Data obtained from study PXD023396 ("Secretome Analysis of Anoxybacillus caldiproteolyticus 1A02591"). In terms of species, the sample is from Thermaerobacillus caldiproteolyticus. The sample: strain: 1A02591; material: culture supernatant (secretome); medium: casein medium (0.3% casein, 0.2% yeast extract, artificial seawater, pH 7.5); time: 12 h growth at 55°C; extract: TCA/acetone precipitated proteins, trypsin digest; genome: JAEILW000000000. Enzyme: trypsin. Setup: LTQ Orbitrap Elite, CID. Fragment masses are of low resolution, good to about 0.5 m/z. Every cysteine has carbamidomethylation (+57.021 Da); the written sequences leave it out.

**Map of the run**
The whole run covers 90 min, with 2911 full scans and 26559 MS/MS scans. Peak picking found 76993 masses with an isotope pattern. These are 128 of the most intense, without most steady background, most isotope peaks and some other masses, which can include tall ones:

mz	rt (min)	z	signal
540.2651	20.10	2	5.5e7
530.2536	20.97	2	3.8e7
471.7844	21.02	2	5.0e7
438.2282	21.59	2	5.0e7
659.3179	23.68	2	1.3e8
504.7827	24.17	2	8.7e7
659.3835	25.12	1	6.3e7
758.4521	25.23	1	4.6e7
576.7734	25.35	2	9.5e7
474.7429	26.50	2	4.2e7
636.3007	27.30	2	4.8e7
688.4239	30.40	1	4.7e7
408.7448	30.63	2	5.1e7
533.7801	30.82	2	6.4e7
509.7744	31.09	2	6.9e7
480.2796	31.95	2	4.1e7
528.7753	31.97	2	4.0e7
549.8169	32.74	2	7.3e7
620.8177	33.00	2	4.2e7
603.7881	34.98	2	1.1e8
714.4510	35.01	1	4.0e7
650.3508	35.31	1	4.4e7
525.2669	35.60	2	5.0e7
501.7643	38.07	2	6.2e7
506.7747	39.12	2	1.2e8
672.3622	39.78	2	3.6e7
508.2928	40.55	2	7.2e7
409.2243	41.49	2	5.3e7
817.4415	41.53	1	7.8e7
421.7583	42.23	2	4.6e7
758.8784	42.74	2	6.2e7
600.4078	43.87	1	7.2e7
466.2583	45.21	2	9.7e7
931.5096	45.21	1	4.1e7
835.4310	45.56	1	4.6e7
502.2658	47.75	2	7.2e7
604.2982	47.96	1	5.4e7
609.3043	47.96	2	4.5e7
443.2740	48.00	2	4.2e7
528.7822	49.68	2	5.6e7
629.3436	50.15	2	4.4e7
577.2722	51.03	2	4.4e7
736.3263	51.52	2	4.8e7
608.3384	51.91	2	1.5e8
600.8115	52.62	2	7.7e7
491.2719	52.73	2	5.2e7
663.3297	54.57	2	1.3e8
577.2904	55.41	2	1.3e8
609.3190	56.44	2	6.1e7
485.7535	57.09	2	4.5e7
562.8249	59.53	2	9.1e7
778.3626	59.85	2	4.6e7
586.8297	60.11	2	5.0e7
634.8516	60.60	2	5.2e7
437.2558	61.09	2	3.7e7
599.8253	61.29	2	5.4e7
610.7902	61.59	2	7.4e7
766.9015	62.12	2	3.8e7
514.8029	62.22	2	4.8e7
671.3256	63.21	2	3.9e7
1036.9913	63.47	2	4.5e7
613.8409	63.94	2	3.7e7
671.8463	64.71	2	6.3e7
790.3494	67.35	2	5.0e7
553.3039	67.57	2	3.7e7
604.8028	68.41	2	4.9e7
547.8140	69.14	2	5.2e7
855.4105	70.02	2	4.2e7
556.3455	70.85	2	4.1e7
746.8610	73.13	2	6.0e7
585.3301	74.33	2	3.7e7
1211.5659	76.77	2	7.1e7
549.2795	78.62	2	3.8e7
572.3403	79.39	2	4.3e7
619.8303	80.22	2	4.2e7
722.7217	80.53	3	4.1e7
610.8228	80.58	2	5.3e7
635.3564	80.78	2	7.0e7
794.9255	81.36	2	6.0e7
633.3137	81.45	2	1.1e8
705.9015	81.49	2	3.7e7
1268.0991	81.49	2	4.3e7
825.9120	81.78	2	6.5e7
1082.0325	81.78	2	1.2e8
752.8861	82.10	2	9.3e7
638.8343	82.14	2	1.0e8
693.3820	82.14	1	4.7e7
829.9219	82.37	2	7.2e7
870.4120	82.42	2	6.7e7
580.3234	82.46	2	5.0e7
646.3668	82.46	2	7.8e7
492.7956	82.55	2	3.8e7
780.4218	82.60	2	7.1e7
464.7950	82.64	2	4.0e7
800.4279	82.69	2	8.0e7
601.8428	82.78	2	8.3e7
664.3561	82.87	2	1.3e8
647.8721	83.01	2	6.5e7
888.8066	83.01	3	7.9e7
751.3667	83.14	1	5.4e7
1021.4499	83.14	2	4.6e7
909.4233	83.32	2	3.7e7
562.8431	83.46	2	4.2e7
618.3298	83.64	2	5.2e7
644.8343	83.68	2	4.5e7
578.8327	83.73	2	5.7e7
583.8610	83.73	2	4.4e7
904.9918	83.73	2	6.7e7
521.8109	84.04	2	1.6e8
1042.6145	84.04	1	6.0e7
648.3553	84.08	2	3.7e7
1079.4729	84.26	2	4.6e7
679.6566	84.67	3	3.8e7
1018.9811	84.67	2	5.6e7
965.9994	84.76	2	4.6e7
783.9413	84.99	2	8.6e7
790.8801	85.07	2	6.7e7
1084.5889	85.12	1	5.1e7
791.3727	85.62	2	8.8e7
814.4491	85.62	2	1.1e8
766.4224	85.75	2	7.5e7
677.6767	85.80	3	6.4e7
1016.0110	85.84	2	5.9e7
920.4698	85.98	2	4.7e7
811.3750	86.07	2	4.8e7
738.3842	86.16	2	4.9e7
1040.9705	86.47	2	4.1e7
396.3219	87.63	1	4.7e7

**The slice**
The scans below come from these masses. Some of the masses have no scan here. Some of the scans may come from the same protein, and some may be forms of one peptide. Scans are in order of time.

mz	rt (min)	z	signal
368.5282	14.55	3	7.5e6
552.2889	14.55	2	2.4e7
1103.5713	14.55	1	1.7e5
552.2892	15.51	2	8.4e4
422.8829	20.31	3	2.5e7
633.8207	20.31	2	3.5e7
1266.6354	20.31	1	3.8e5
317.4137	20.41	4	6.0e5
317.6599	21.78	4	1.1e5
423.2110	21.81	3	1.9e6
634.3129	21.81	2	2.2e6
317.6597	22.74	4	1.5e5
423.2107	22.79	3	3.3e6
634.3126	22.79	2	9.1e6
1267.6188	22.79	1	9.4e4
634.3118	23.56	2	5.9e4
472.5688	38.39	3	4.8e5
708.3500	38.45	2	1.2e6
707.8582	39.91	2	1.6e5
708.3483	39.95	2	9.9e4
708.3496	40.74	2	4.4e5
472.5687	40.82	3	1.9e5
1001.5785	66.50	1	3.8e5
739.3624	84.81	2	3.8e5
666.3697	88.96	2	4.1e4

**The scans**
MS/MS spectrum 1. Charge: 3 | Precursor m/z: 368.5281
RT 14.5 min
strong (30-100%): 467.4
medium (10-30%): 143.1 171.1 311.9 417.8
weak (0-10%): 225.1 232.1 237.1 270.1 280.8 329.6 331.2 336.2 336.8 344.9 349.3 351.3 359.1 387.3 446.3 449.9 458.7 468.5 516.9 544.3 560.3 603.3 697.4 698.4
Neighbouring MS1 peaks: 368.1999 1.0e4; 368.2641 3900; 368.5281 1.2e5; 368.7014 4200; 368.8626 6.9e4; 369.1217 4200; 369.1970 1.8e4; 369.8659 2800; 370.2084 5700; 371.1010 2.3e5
Suggested sequence: AVVHHNDVGR
Match probability: 99%
Alternative assignments: none close
Source protein: Alkyl hydroperoxide reductase subunit AhpC (HNR31_000931, A0A7W0BX40, Thermaerobacillus caldiproteolyticus)
Assigned peaks: 467.4: y8++ | 417.8: y7++ | 143.1: a2 | 311.9: y8+++ | 171.1: b2 | 697.4: y6 | 349.3: y6++ | 331.2: y3 | 387.3: b7++ | 516.9: y9++ | 698.4: y6 isotope | 560.3: y5 | 232.1: y2 | 544.3: b5 | 446.3: y4

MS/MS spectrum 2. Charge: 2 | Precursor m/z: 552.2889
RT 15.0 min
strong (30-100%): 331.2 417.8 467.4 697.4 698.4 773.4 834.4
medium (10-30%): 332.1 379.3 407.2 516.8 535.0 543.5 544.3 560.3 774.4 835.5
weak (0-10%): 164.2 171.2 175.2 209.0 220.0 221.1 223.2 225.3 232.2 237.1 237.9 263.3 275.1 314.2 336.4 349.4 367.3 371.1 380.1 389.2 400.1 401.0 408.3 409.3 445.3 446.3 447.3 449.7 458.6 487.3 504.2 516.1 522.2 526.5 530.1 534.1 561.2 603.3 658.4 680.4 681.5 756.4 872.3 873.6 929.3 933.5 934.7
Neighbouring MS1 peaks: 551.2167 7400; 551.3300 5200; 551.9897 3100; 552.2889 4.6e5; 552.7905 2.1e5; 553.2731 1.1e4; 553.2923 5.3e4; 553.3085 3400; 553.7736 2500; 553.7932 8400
Same neutral mass as scan 1, in a different charge state. The peaks in common include scan 1's y3, y4, y5, y6, y6++, y7++, y8++ and y9++.
Suggested sequence: AVVHHNDVGR
Match probability: 99%
Alternative assignments: none close
Source protein: Alkyl hydroperoxide reductase subunit AhpC (HNR31_000931, A0A7W0BX40, Thermaerobacillus caldiproteolyticus)
Assigned peaks: 697.4: y6 | 417.8: y7++ | 331.2: y3 | 773.4: b7 | 467.4: y8++ | 698.4: y6 isotope | 834.4: y7 | 560.3: y5 | 407.2: b4 | 543.5: parent-H2O++ | 774.4: b7 isotope | 379.3: a4 | 516.8: y9++ | 835.5: y7 isotope | 349.4: y6++ | 408.3: b4 isotope | 933.5: y8 | 446.3: y4 | 561.2: y5 isotope | 175.2: y1 | 232.2: y2 | 680.4: y6-NH3 | 658.4: b6 | 756.4: b7-NH3 | 447.3: y4 isotope | 171.2: b2 | 314.2: y3-NH3 | 389.2: b4-H2O | 681.5: y6-NH3 isotope

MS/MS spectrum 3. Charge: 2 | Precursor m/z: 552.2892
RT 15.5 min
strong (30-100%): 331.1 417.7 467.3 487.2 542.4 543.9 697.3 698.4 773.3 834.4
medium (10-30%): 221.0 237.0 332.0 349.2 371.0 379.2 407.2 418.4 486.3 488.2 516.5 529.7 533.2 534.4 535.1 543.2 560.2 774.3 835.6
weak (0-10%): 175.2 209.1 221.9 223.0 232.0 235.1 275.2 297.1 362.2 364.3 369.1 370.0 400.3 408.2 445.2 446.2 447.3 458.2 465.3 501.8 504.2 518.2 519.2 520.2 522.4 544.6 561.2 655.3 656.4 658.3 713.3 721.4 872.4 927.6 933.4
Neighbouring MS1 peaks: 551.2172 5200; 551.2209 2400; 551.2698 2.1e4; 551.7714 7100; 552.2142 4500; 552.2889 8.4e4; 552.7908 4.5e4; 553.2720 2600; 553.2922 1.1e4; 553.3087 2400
Same precursor as scan 2. Shared peaks include that scan's y4, y5, y6, y6++, y7, y7++, y8 and y8++.
Suggested sequence: AVVHHNDVGR
Match probability: 99%
Alternative assignments: none close
Source protein: Alkyl hydroperoxide reductase subunit AhpC (HNR31_000931, A0A7W0BX40, Thermaerobacillus caldiproteolyticus)
Assigned peaks: 697.3: y6 | 331.1: y3 | 467.3: y8++ | 417.7: y7++ | 773.3: b7 | 834.4: y7 | 698.4: y6 isotope | 560.2: y5 | 407.2: b4 | 774.3: b7 isotope | 349.2: y6++ | 379.2: a4 | 835.6: y7 isotope | 446.2: y4 | 561.2: y5 isotope | 175.2: y1 | 872.4: b8 | 933.4: y8 | 658.3: b6 | 408.2: b4 isotope

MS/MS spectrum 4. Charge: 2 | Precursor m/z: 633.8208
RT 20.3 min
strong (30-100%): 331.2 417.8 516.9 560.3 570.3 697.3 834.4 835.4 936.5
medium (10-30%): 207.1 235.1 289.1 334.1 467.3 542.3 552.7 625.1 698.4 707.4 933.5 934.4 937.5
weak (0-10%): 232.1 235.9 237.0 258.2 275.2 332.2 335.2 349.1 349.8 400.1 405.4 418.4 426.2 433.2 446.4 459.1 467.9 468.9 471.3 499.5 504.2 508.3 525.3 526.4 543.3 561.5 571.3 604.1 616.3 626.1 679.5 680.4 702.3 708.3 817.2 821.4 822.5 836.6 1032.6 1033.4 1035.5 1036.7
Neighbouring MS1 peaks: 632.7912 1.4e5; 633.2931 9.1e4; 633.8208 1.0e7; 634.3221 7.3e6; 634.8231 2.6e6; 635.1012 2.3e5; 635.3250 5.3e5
Relative to scan 3, this peptide measures about 163.06 Da heavier. Recurring here: scan 3's y3, y5, y6, y7, y7++, y8 and y8++. Moved by the same mass: that scan's b4 to 570.3 (b5 here), b6 to 821.4 (b7 here), b7 to 936.5 (b8 here), b8 to 1035.5 (b9 here).
Suggested sequence: YAVVHHNDVGR
Match probability: 99%
Alternative assignments: none close
Source protein: Alkyl hydroperoxide reductase subunit AhpC (HNR31_000931, A0A7W0BX40, Thermaerobacillus caldiproteolyticus)
Assigned peaks: 834.4: y7 | 697.3: y6 | 936.5: b8 | 331.2: y3 | 835.4: y7 isotope | 570.3: b5 | 417.8: y7++ | 516.9: y9++ | 560.3: y5 | 698.4: y6 isotope | 625.1: parent-H2O++ | 467.3: y8++ | 235.1: b2 | 334.1: b3 | 933.5: y8 | 937.5: b8 isotope | 707.4: b6 | 552.7: y10++ | 542.3: y5-H2O or a5 | 207.1: a2 | 934.4: y8 isotope | 571.3: b5 isotope | 561.5: y5 isotope | 1035.5: b9 | 821.4: b7 | 708.3: b6 isotope | 1032.6: y9 | 433.2: b4 | 822.5: b7 isotope | 1033.4: y9 isotope | 232.1: y2

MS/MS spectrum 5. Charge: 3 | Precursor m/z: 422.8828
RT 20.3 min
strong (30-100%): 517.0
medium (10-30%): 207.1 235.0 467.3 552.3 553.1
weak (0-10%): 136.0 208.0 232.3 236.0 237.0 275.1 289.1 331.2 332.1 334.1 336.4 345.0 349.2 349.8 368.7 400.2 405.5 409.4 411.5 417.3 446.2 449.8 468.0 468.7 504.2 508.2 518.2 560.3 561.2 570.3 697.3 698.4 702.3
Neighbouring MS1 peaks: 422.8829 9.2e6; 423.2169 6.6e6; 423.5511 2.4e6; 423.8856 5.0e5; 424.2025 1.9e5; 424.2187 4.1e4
Same neutral mass as scan 4, in a different charge state and at about the same time. Shared peaks include that scan's b2, b3, b5, y3, y5, y6, y8++ and y9++.
Suggested sequence: YAVVHHNDVGR
Match probability: 99%
Alternative assignments: none close
Source protein: Alkyl hydroperoxide reductase subunit AhpC (HNR31_000931, A0A7W0BX40, Thermaerobacillus caldiproteolyticus)
Assigned peaks: 517.0: y9++ | 552.3: y10++ or b5-H2O | 467.3: y8++ | 207.1: a2 | 235.0: b2 | 136.0: immonium Y | 349.2: y6++ | 331.2: y3 | 334.1: b3 | 560.3: y5 | 697.3: y6 | 468.7: b8++ | 698.4: y6 isotope | 561.2: y5 isotope | 570.3: b5

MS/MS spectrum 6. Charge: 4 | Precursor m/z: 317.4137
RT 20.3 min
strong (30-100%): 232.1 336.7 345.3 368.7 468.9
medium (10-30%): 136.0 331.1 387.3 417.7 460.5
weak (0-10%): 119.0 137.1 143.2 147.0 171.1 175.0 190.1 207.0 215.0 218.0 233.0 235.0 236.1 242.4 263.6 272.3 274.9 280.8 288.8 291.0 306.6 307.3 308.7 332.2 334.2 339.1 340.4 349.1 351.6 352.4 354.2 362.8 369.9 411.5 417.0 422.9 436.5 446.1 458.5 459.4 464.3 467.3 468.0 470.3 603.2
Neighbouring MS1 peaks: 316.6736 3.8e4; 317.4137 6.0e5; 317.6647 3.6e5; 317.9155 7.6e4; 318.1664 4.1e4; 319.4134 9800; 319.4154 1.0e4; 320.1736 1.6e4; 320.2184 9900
The same neutral mass as scan 5, at another charge and at about the same time. Recurring here: that scan's b2, b8++, y3 and y8++.
Suggested sequence: YAVVHHNDVGR
Match probability: 99%
Alternative assignments: none close
Source protein: Alkyl hydroperoxide reductase subunit AhpC (HNR31_000931, A0A7W0BX40, Thermaerobacillus caldiproteolyticus)
Assigned peaks: 468.9: b8++ | 368.7: y10+++ | 232.1: y2 | 345.3: b6-H2O++ or y9+++ | 331.1: y3 | 417.7: y7++ | 136.0: immonium Y | 467.3: y8++ | 235.0: b2 | 280.8: y5++ | 207.0: a2 | 354.2: b6++

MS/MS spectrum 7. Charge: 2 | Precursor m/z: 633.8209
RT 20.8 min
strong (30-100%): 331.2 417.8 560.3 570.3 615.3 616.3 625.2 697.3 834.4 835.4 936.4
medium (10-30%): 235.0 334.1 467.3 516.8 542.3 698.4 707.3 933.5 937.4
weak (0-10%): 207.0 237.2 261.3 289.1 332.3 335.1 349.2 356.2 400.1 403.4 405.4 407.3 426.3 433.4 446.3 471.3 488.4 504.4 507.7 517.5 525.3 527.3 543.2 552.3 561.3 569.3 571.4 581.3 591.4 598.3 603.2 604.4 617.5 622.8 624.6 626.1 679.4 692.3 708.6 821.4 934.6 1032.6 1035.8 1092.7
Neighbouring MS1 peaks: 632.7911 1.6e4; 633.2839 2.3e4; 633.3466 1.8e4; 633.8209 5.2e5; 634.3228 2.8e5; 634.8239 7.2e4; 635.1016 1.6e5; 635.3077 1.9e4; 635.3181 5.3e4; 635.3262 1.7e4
The same precursor as scan 4. Recurring here: scan 4's y5, y6, y7, y7++, y8, y8++, y9 and y9++.
Suggested sequence: YAVVHHNDVGR
Match probability: 99%
Alternative assignments: none close
Source protein: Alkyl hydroperoxide reductase subunit AhpC (HNR31_000931, A0A7W0BX40, Thermaerobacillus caldiproteolyticus)
Assigned peaks: 697.3: y6 | 834.4: y7 | 570.3: b5 | 331.2: y3 | 936.4: b8 | 625.2: parent-H2O++ | 835.4: y7 isotope | 417.8: y7++ | 560.3: y5 | 516.8: y9++ | 698.4: y6 isotope | 467.3: y8++ | 334.1: b3 | 235.0: b2 | 937.4: b8 isotope | 933.5: y8 | 707.3: b6 | 542.3: y5-H2O or a5 | 934.6: y8 isotope | 552.3: b5-H2O or y10++ | 571.4: b5 isotope | 349.2: y6++ | 446.3: y4 | 433.4: b4 | 1032.6: y9 | 821.4: b7 | 561.3: y5 isotope

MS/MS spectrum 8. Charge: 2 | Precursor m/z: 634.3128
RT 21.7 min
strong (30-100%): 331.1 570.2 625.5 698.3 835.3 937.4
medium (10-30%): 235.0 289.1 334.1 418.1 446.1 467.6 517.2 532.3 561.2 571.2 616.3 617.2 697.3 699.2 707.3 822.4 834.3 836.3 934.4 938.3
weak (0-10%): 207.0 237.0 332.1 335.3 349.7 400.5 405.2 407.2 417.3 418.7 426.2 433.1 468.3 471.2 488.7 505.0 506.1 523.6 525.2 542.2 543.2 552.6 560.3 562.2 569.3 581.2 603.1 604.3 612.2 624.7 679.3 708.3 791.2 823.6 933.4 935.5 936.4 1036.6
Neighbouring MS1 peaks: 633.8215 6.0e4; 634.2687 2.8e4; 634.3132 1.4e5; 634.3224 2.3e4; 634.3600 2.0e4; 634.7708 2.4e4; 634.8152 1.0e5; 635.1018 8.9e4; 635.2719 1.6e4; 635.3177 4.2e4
Compared with scan 7, this peptide measures about 0.98 Da heavier. Shared peaks include scan 7's b4, b5, b6, y3, y4, y6++, y7++ and y9++.
Suggested sequence: YAVVHHN[+0.9840]DVGR
Match probability: 95%
Alternative assignments: none close
Source protein: Alkyl hydroperoxide reductase subunit AhpC (HNR31_000931, A0A7W0BX40, Thermaerobacillus caldiproteolyticus)
Assigned peaks: 570.2: b5 | 835.3: y7 | 698.3: y6 | 331.1: y3 | 625.5: parent-H2O++ | 937.4: b8 | 836.3: y7 isotope | 418.1: y7++ | 517.2: y9++ | 699.2: y6 isotope | 561.2: y5 | 334.1: b3 | 235.0: b2 | 446.1: y4 | 934.4: y8 | 938.3: b8 isotope | 822.4: b7 | 571.2: b5 isotope | 707.3: b6 | 207.0: a2 | 552.6: y10++ | 405.2: a4 | 935.5: y8 isotope | 349.7: y6++ | 562.2: y5 isotope | 823.6: b7 isotope | 433.1: b4 | 708.3: b6 isotope | 679.3: a6

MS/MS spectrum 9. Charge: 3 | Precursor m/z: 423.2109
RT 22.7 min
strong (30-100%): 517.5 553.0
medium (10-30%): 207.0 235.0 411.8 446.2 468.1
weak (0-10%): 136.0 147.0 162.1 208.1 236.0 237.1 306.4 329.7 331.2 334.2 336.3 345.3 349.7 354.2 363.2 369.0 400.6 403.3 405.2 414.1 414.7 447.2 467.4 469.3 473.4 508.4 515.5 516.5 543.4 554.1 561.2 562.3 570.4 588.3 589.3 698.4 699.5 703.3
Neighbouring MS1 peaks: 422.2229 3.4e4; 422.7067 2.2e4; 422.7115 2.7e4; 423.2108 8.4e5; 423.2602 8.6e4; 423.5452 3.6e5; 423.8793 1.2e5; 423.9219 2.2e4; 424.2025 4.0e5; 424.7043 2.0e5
The same neutral mass as scan 8, in a different charge state. Shared peaks include that scan's b3, y3, y4, y5, y6, y6++, y9++ and y10++.
Suggested sequence: YAVVHHN[+0.9840]DVGR
Match probability: 99%
Alternative assignments: none close
Source protein: Alkyl hydroperoxide reductase subunit AhpC (HNR31_000931, A0A7W0BX40, Thermaerobacillus caldiproteolyticus)
Assigned peaks: 517.5: y9++ | 553.0: y10++ | 468.1: y8++ | 207.0: a2 | 235.0: b2 | 411.8: b7++ | 446.2: y4 | 136.0: immonium Y | 331.2: y3 | 349.7: y6++ | 508.4: y9-H2O++ | 561.2: y5 | 334.2: b3 | 698.4: y6 | 447.2: y4 isotope | 562.3: y5 isotope | 699.5: y6 isotope

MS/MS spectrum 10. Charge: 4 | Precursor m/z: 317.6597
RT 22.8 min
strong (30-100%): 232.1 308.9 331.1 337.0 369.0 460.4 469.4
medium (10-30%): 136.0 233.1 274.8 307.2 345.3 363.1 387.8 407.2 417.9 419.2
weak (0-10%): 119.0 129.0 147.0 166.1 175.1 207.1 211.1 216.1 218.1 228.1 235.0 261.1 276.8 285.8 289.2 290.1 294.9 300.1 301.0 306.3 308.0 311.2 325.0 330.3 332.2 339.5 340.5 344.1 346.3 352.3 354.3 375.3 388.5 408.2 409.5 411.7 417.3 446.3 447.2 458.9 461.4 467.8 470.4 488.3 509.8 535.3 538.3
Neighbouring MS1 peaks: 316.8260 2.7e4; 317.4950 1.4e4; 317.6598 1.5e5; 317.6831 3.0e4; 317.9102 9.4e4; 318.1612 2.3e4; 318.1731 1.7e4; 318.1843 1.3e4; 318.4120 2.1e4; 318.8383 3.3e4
The same neutral mass as scan 9, in a different charge state and at about the same time. Recurring here: scan 9's b2, y3 and y4.
Suggested sequence: YAVVHHN[+0.9840]DVGR
Match probability: 95%
Alternative assignments: none close
Source protein: Alkyl hydroperoxide reductase subunit AhpC (HNR31_000931, A0A7W0BX40, Thermaerobacillus caldiproteolyticus)
Assigned peaks: 232.1: y2 | 469.4: b8++ | 369.0: y10+++ | 460.4: b8-H2O++ | 331.1: y3 | 345.3: b6-H2O++ or y9+++ | 136.0: immonium Y | 446.3: y4 | 235.0: b2 | 447.2: y4 isotope | 175.1: y1

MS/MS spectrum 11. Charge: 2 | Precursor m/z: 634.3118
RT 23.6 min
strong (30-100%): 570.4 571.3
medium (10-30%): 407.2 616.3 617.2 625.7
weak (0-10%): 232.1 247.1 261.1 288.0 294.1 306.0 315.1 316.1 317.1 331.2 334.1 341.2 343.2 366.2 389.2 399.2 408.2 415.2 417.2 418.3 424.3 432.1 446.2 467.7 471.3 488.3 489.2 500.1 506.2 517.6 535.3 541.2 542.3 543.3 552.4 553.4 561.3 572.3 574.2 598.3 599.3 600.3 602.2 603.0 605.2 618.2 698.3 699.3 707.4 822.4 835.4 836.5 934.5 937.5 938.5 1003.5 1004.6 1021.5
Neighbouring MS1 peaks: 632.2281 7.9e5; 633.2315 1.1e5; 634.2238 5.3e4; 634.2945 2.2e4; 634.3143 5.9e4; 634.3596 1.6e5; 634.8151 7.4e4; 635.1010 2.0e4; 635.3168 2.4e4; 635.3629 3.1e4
Same neutral mass as scan 9, at another charge. Shared peaks include scan 9's y3, y4, y5, y6 and y8++.
Suggested sequence: YAVVHHN[+0.9840]DVGR
Match probability: 99%
Alternative assignments: none close
Source protein: Alkyl hydroperoxide reductase subunit AhpC (HNR31_000931, A0A7W0BX40, Thermaerobacillus caldiproteolyticus)
Assigned peaks: 570.4: b5 | 571.3: b5 isotope | 698.3: y6 | 331.2: y3 | 835.4: y7 | 937.5: b8 | 561.3: y5 | 543.3: y5-H2O | 707.4: b6 | 415.2: b4-H2O | 446.2: y4 | 699.3: y6 isotope | 836.5: y7 isotope | 467.7: y8++ | 938.5: b8 isotope

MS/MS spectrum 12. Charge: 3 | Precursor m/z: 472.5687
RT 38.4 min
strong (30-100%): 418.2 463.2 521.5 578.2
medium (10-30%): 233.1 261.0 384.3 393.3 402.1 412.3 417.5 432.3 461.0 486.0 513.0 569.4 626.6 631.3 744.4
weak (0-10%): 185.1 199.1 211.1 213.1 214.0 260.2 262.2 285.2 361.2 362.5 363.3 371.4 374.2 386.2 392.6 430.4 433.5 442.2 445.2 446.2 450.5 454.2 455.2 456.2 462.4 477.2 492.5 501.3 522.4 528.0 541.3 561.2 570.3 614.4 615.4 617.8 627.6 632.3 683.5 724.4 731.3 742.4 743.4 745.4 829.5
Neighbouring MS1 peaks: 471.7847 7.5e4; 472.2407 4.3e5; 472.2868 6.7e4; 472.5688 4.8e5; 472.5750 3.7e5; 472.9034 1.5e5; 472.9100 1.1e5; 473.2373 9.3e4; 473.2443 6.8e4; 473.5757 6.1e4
Suggested sequence: YPLAADTN[+0.9840]HAVSR
Match probability: 85%
Alternative assignments: something else (confidence 15%)
Source protein: Alkyl hydroperoxide reductase subunit AhpC (HNR31_000931, A0A7W0BX40, Thermaerobacillus caldiproteolyticus)
Assigned peaks: 578.2: y11++ or b11++ | 418.2: y12+++ | 521.5: y10++ | 486.0: y9++ | 393.3: y7++ | 631.3: b6 | 432.3: y4 | 384.3: y7-H2O++ | 261.0: b2 | 233.1: a2 | 285.2: y5++ | 617.8: y12-H2O++ | 361.2: y3 | 632.3: b6 isotope | 445.2: b4 | 374.2: b3

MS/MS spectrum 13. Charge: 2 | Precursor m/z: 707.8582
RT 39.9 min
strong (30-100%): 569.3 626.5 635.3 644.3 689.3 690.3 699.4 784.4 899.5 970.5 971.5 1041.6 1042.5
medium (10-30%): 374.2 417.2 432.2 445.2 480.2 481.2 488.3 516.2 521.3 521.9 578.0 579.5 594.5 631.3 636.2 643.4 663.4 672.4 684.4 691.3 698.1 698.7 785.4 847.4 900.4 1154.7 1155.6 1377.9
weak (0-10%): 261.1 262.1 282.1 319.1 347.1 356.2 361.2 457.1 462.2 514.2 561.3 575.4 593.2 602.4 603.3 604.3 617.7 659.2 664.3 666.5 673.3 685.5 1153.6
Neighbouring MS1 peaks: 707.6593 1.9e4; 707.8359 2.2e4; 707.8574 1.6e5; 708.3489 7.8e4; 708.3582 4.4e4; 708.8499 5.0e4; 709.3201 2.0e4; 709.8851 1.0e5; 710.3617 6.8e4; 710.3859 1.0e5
Relative to scan 12, the neutral mass is about 0.98 Da lighter. Recurring here: scan 12's b2, b3, b4, b6, y3, y4 and y10++.
Suggested sequence: YPLAADTNHAVSR
Match probability: 99%
Alternative assignments: none close
Source protein: Alkyl hydroperoxide reductase subunit AhpC (HNR31_000931, A0A7W0BX40, Thermaerobacillus caldiproteolyticus)
Assigned peaks: 626.5: y12++ | 970.5: y9 | 1041.6: y10 | 899.5: y8 | 784.4: y7 | 569.3: y5 | 432.2: y4 | 900.4: y8 isotope | 578.0: y11++ | 698.7: parent-H2O++ | 631.3: b6 | 445.2: b4 | 785.4: y7 isotope | 516.2: b5 | 1154.7: y11 | 374.2: b3 | 521.3: y10++ | 417.2: a4 | 488.3: a5 | 356.2: b3-H2O | 262.1: y2 | 603.3: a6 | 361.2: y3 | 261.1: b2 | 1153.6: b11 | 666.5: y6-NH3

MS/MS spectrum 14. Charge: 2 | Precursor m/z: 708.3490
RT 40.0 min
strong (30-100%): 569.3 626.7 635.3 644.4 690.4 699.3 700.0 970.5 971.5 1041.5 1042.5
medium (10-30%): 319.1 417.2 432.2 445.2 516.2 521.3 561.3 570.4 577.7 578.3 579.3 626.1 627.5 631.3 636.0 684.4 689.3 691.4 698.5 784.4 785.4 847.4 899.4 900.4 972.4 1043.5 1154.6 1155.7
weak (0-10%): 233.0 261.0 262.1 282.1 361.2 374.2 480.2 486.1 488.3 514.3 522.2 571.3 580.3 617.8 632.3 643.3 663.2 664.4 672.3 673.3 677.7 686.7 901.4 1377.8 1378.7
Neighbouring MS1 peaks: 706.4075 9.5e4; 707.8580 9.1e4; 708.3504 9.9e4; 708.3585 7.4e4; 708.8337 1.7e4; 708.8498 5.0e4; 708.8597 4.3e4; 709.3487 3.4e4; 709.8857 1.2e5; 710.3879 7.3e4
The same neutral mass as scan 12, at another charge, but 2 min later. Recurring here: scan 12's b2, b3, b4, b6, y3 and y4.
Suggested sequence: YPLAADTN[+0.9840]HAVSR
Match probability: 99%
Alternative assignments: none close
Source protein: Alkyl hydroperoxide reductase subunit AhpC (HNR31_000931, A0A7W0BX40, Thermaerobacillus caldiproteolyticus)
Assigned peaks: 699.3: parent-H2O++ | 626.7: y12++ | 569.3: y5 | 971.5: y9 | 1042.5: y10 | 785.4: y7 | 900.4: y8 | 631.3: b6 | 1154.6: b11 | 432.2: y4 | 445.2: b4 | 847.4: b8 | 972.4: y9 isotope | 516.2: b5 | 1043.5: y10 isotope | 417.2: a4 | 570.4: y5 isotope | 578.3: y11++ | 684.4: y6 | 261.0: b2 | 361.2: y3 | 901.4: y8 isotope | 632.3: b6 isotope | 374.2: b3 | 488.3: a5 | 617.8: y12-H2O++ | 233.0: a2

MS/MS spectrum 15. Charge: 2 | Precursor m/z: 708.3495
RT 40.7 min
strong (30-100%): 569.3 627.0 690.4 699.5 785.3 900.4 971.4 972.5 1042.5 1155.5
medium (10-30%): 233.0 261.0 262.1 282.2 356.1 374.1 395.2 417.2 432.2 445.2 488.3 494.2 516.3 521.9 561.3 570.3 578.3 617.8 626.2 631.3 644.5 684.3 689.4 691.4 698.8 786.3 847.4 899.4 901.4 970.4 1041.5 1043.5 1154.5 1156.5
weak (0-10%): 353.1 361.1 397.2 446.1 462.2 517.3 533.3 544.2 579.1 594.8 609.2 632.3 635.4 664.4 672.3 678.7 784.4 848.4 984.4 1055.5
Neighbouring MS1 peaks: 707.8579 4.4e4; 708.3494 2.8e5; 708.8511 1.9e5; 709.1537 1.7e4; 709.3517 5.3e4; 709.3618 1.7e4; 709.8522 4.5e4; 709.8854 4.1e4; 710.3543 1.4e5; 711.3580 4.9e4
The same neutral mass as scan 12, in a different charge state, but 2 min later. The peaks in common include scan 12's b2, b3, b4, b6, y3, y4 and y10++.
Suggested sequence: YPLAADTN[+0.9840]HAVSR
Match probability: 99%
Alternative assignments: none close
Source protein: Alkyl hydroperoxide reductase subunit AhpC (HNR31_000931, A0A7W0BX40, Thermaerobacillus caldiproteolyticus)
Assigned peaks: 627.0: y12++ | 699.5: parent-H2O++ | 971.4: y9 | 569.3: y5 | 1042.5: y10 | 900.4: y8 | 785.3: y7 | 972.5: y9 isotope | 1155.5: y11 | 578.3: y11++ or b11++ | 631.3: b6 | 847.4: b8 | 1043.5: y10 isotope | 684.3: y6 | 521.9: y10++ | 445.2: b4 | 516.3: b5 | 261.0: b2 | 1156.5: y11 isotope | 901.4: y8 isotope | 432.2: y4 | 786.3: y7 isotope | 570.3: y5 isotope | 1154.5: b11 | 417.2: a4 | 374.1: b3 | 488.3: a5 | 233.0: a2 | 356.1: b3-H2O | 361.1: y3 | 632.3: b6 isotope | 984.4: b9 | 1055.5: b10 | 446.1: b4 isotope | 848.4: b8 isotope | 517.3: b5 isotope

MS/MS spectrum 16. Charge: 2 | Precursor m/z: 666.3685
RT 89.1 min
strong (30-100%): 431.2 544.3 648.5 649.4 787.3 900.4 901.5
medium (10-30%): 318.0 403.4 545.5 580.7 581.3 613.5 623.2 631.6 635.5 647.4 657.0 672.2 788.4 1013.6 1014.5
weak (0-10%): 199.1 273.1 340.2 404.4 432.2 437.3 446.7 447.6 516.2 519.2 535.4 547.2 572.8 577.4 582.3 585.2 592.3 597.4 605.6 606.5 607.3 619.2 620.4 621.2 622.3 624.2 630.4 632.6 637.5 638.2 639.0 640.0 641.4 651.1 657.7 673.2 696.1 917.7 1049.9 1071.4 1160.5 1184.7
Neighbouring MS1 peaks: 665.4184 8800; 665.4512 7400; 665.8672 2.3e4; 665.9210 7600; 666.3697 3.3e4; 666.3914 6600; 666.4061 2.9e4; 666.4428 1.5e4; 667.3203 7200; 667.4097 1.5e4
Suggested sequence: GLFIIDPEGELK with an M+1 precursor
Match probability: 99%
Alternative assignments: none close
Source protein: Alkyl hydroperoxide reductase subunit AhpC (HNR31_000931, A0A7W0BX40, Thermaerobacillus caldiproteolyticus)
Assigned peaks: 900.4: y8 | 787.3: y7 | 544.3: b5 | 431.2: b4 | 901.5: y8 isotope | 788.4: y7 isotope | 318.0: b3 | 580.7: y10++ | 1013.6: y9 | 672.2: y6 | 657.0: parent-H2O++ | 545.5: b5 isotope | 1014.5: y9 isotope | 516.2: a5 | 432.2: b4 isotope | 673.2: y6 isotope | 637.5: y11++ | 1160.5: y10 | 641.4: b6-H2O | 1071.4: b10

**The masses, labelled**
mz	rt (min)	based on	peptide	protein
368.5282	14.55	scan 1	AVVHHNDVGR	Alkyl hydroperoxide reductase subunit AhpC (A0A7W0BX40)
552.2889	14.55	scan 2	AVVHHNDVGR	Alkyl hydroperoxide reductase subunit AhpC (A0A7W0BX40)
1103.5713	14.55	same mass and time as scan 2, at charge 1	AVVHHNDVGR	Alkyl hydroperoxide reductase subunit AhpC (A0A7W0BX40)
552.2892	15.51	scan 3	AVVHHNDVGR	Alkyl hydroperoxide reductase subunit AhpC (A0A7W0BX40)
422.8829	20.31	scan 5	YAVVHHNDVGR	Alkyl hydroperoxide reductase subunit AhpC (A0A7W0BX40)
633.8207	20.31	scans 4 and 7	YAVVHHNDVGR	Alkyl hydroperoxide reductase subunit AhpC (A0A7W0BX40)
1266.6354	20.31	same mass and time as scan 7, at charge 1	YAVVHHNDVGR	Alkyl hydroperoxide reductase subunit AhpC (A0A7W0BX40)
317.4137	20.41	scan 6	YAVVHHNDVGR	Alkyl hydroperoxide reductase subunit AhpC (A0A7W0BX40)
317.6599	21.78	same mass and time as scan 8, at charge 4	YAVVHHN[+0.9840]DVGR	Alkyl hydroperoxide reductase subunit AhpC (A0A7W0BX40)
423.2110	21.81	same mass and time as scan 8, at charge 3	YAVVHHN[+0.9840]DVGR	Alkyl hydroperoxide reductase subunit AhpC (A0A7W0BX40)
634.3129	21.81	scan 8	YAVVHHN[+0.9840]DVGR	Alkyl hydroperoxide reductase subunit AhpC (A0A7W0BX40)
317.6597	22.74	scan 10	YAVVHHN[+0.9840]DVGR	Alkyl hydroperoxide reductase subunit AhpC (A0A7W0BX40)
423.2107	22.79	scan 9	YAVVHHN[+0.9840]DVGR	Alkyl hydroperoxide reductase subunit AhpC (A0A7W0BX40)
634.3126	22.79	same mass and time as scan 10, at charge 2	YAVVHHN[+0.9840]DVGR	Alkyl hydroperoxide reductase subunit AhpC (A0A7W0BX40)
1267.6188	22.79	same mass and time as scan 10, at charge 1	YAVVHHN[+0.9840]DVGR	Alkyl hydroperoxide reductase subunit AhpC (A0A7W0BX40)
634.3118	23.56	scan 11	YAVVHHN[+0.9840]DVGR	Alkyl hydroperoxide reductase subunit AhpC (A0A7W0BX40)
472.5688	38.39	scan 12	YPLAADTN[+0.9840]HAVSR	Alkyl hydroperoxide reductase subunit AhpC (A0A7W0BX40)
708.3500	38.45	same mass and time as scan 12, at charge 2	YPLAADTN[+0.9840]HAVSR	Alkyl hydroperoxide reductase subunit AhpC (A0A7W0BX40)
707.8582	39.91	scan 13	YPLAADTNHAVSR	Alkyl hydroperoxide reductase subunit AhpC (A0A7W0BX40)
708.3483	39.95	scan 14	YPLAADTN[+0.9840]HAVSR	Alkyl hydroperoxide reductase subunit AhpC (A0A7W0BX40)
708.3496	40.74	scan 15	YPLAADTN[+0.9840]HAVSR	Alkyl hydroperoxide reductase subunit AhpC (A0A7W0BX40)
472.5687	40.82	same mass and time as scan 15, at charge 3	YPLAADTN[+0.9840]HAVSR	Alkyl hydroperoxide reductase subunit AhpC (A0A7W0BX40)
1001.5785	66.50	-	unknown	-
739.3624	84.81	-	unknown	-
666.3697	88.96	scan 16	GLFIIDPEGELK with an M+1 precursor	Alkyl hydroperoxide reductase subunit AhpC (A0A7W0BX40)

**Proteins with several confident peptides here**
- Scans 1, 2, 3, 4, 5, 6, 7, 8, 9, 10, 11, 12, 13, 14, 15 and 16: 4 peptides of Alkyl hydroperoxide reductase subunit AhpC (HNR31_000931, A0A7W0BX40, Thermaerobacillus caldiproteolyticus). These scans cover residues 102-114 and 129-151 of its 182 residues.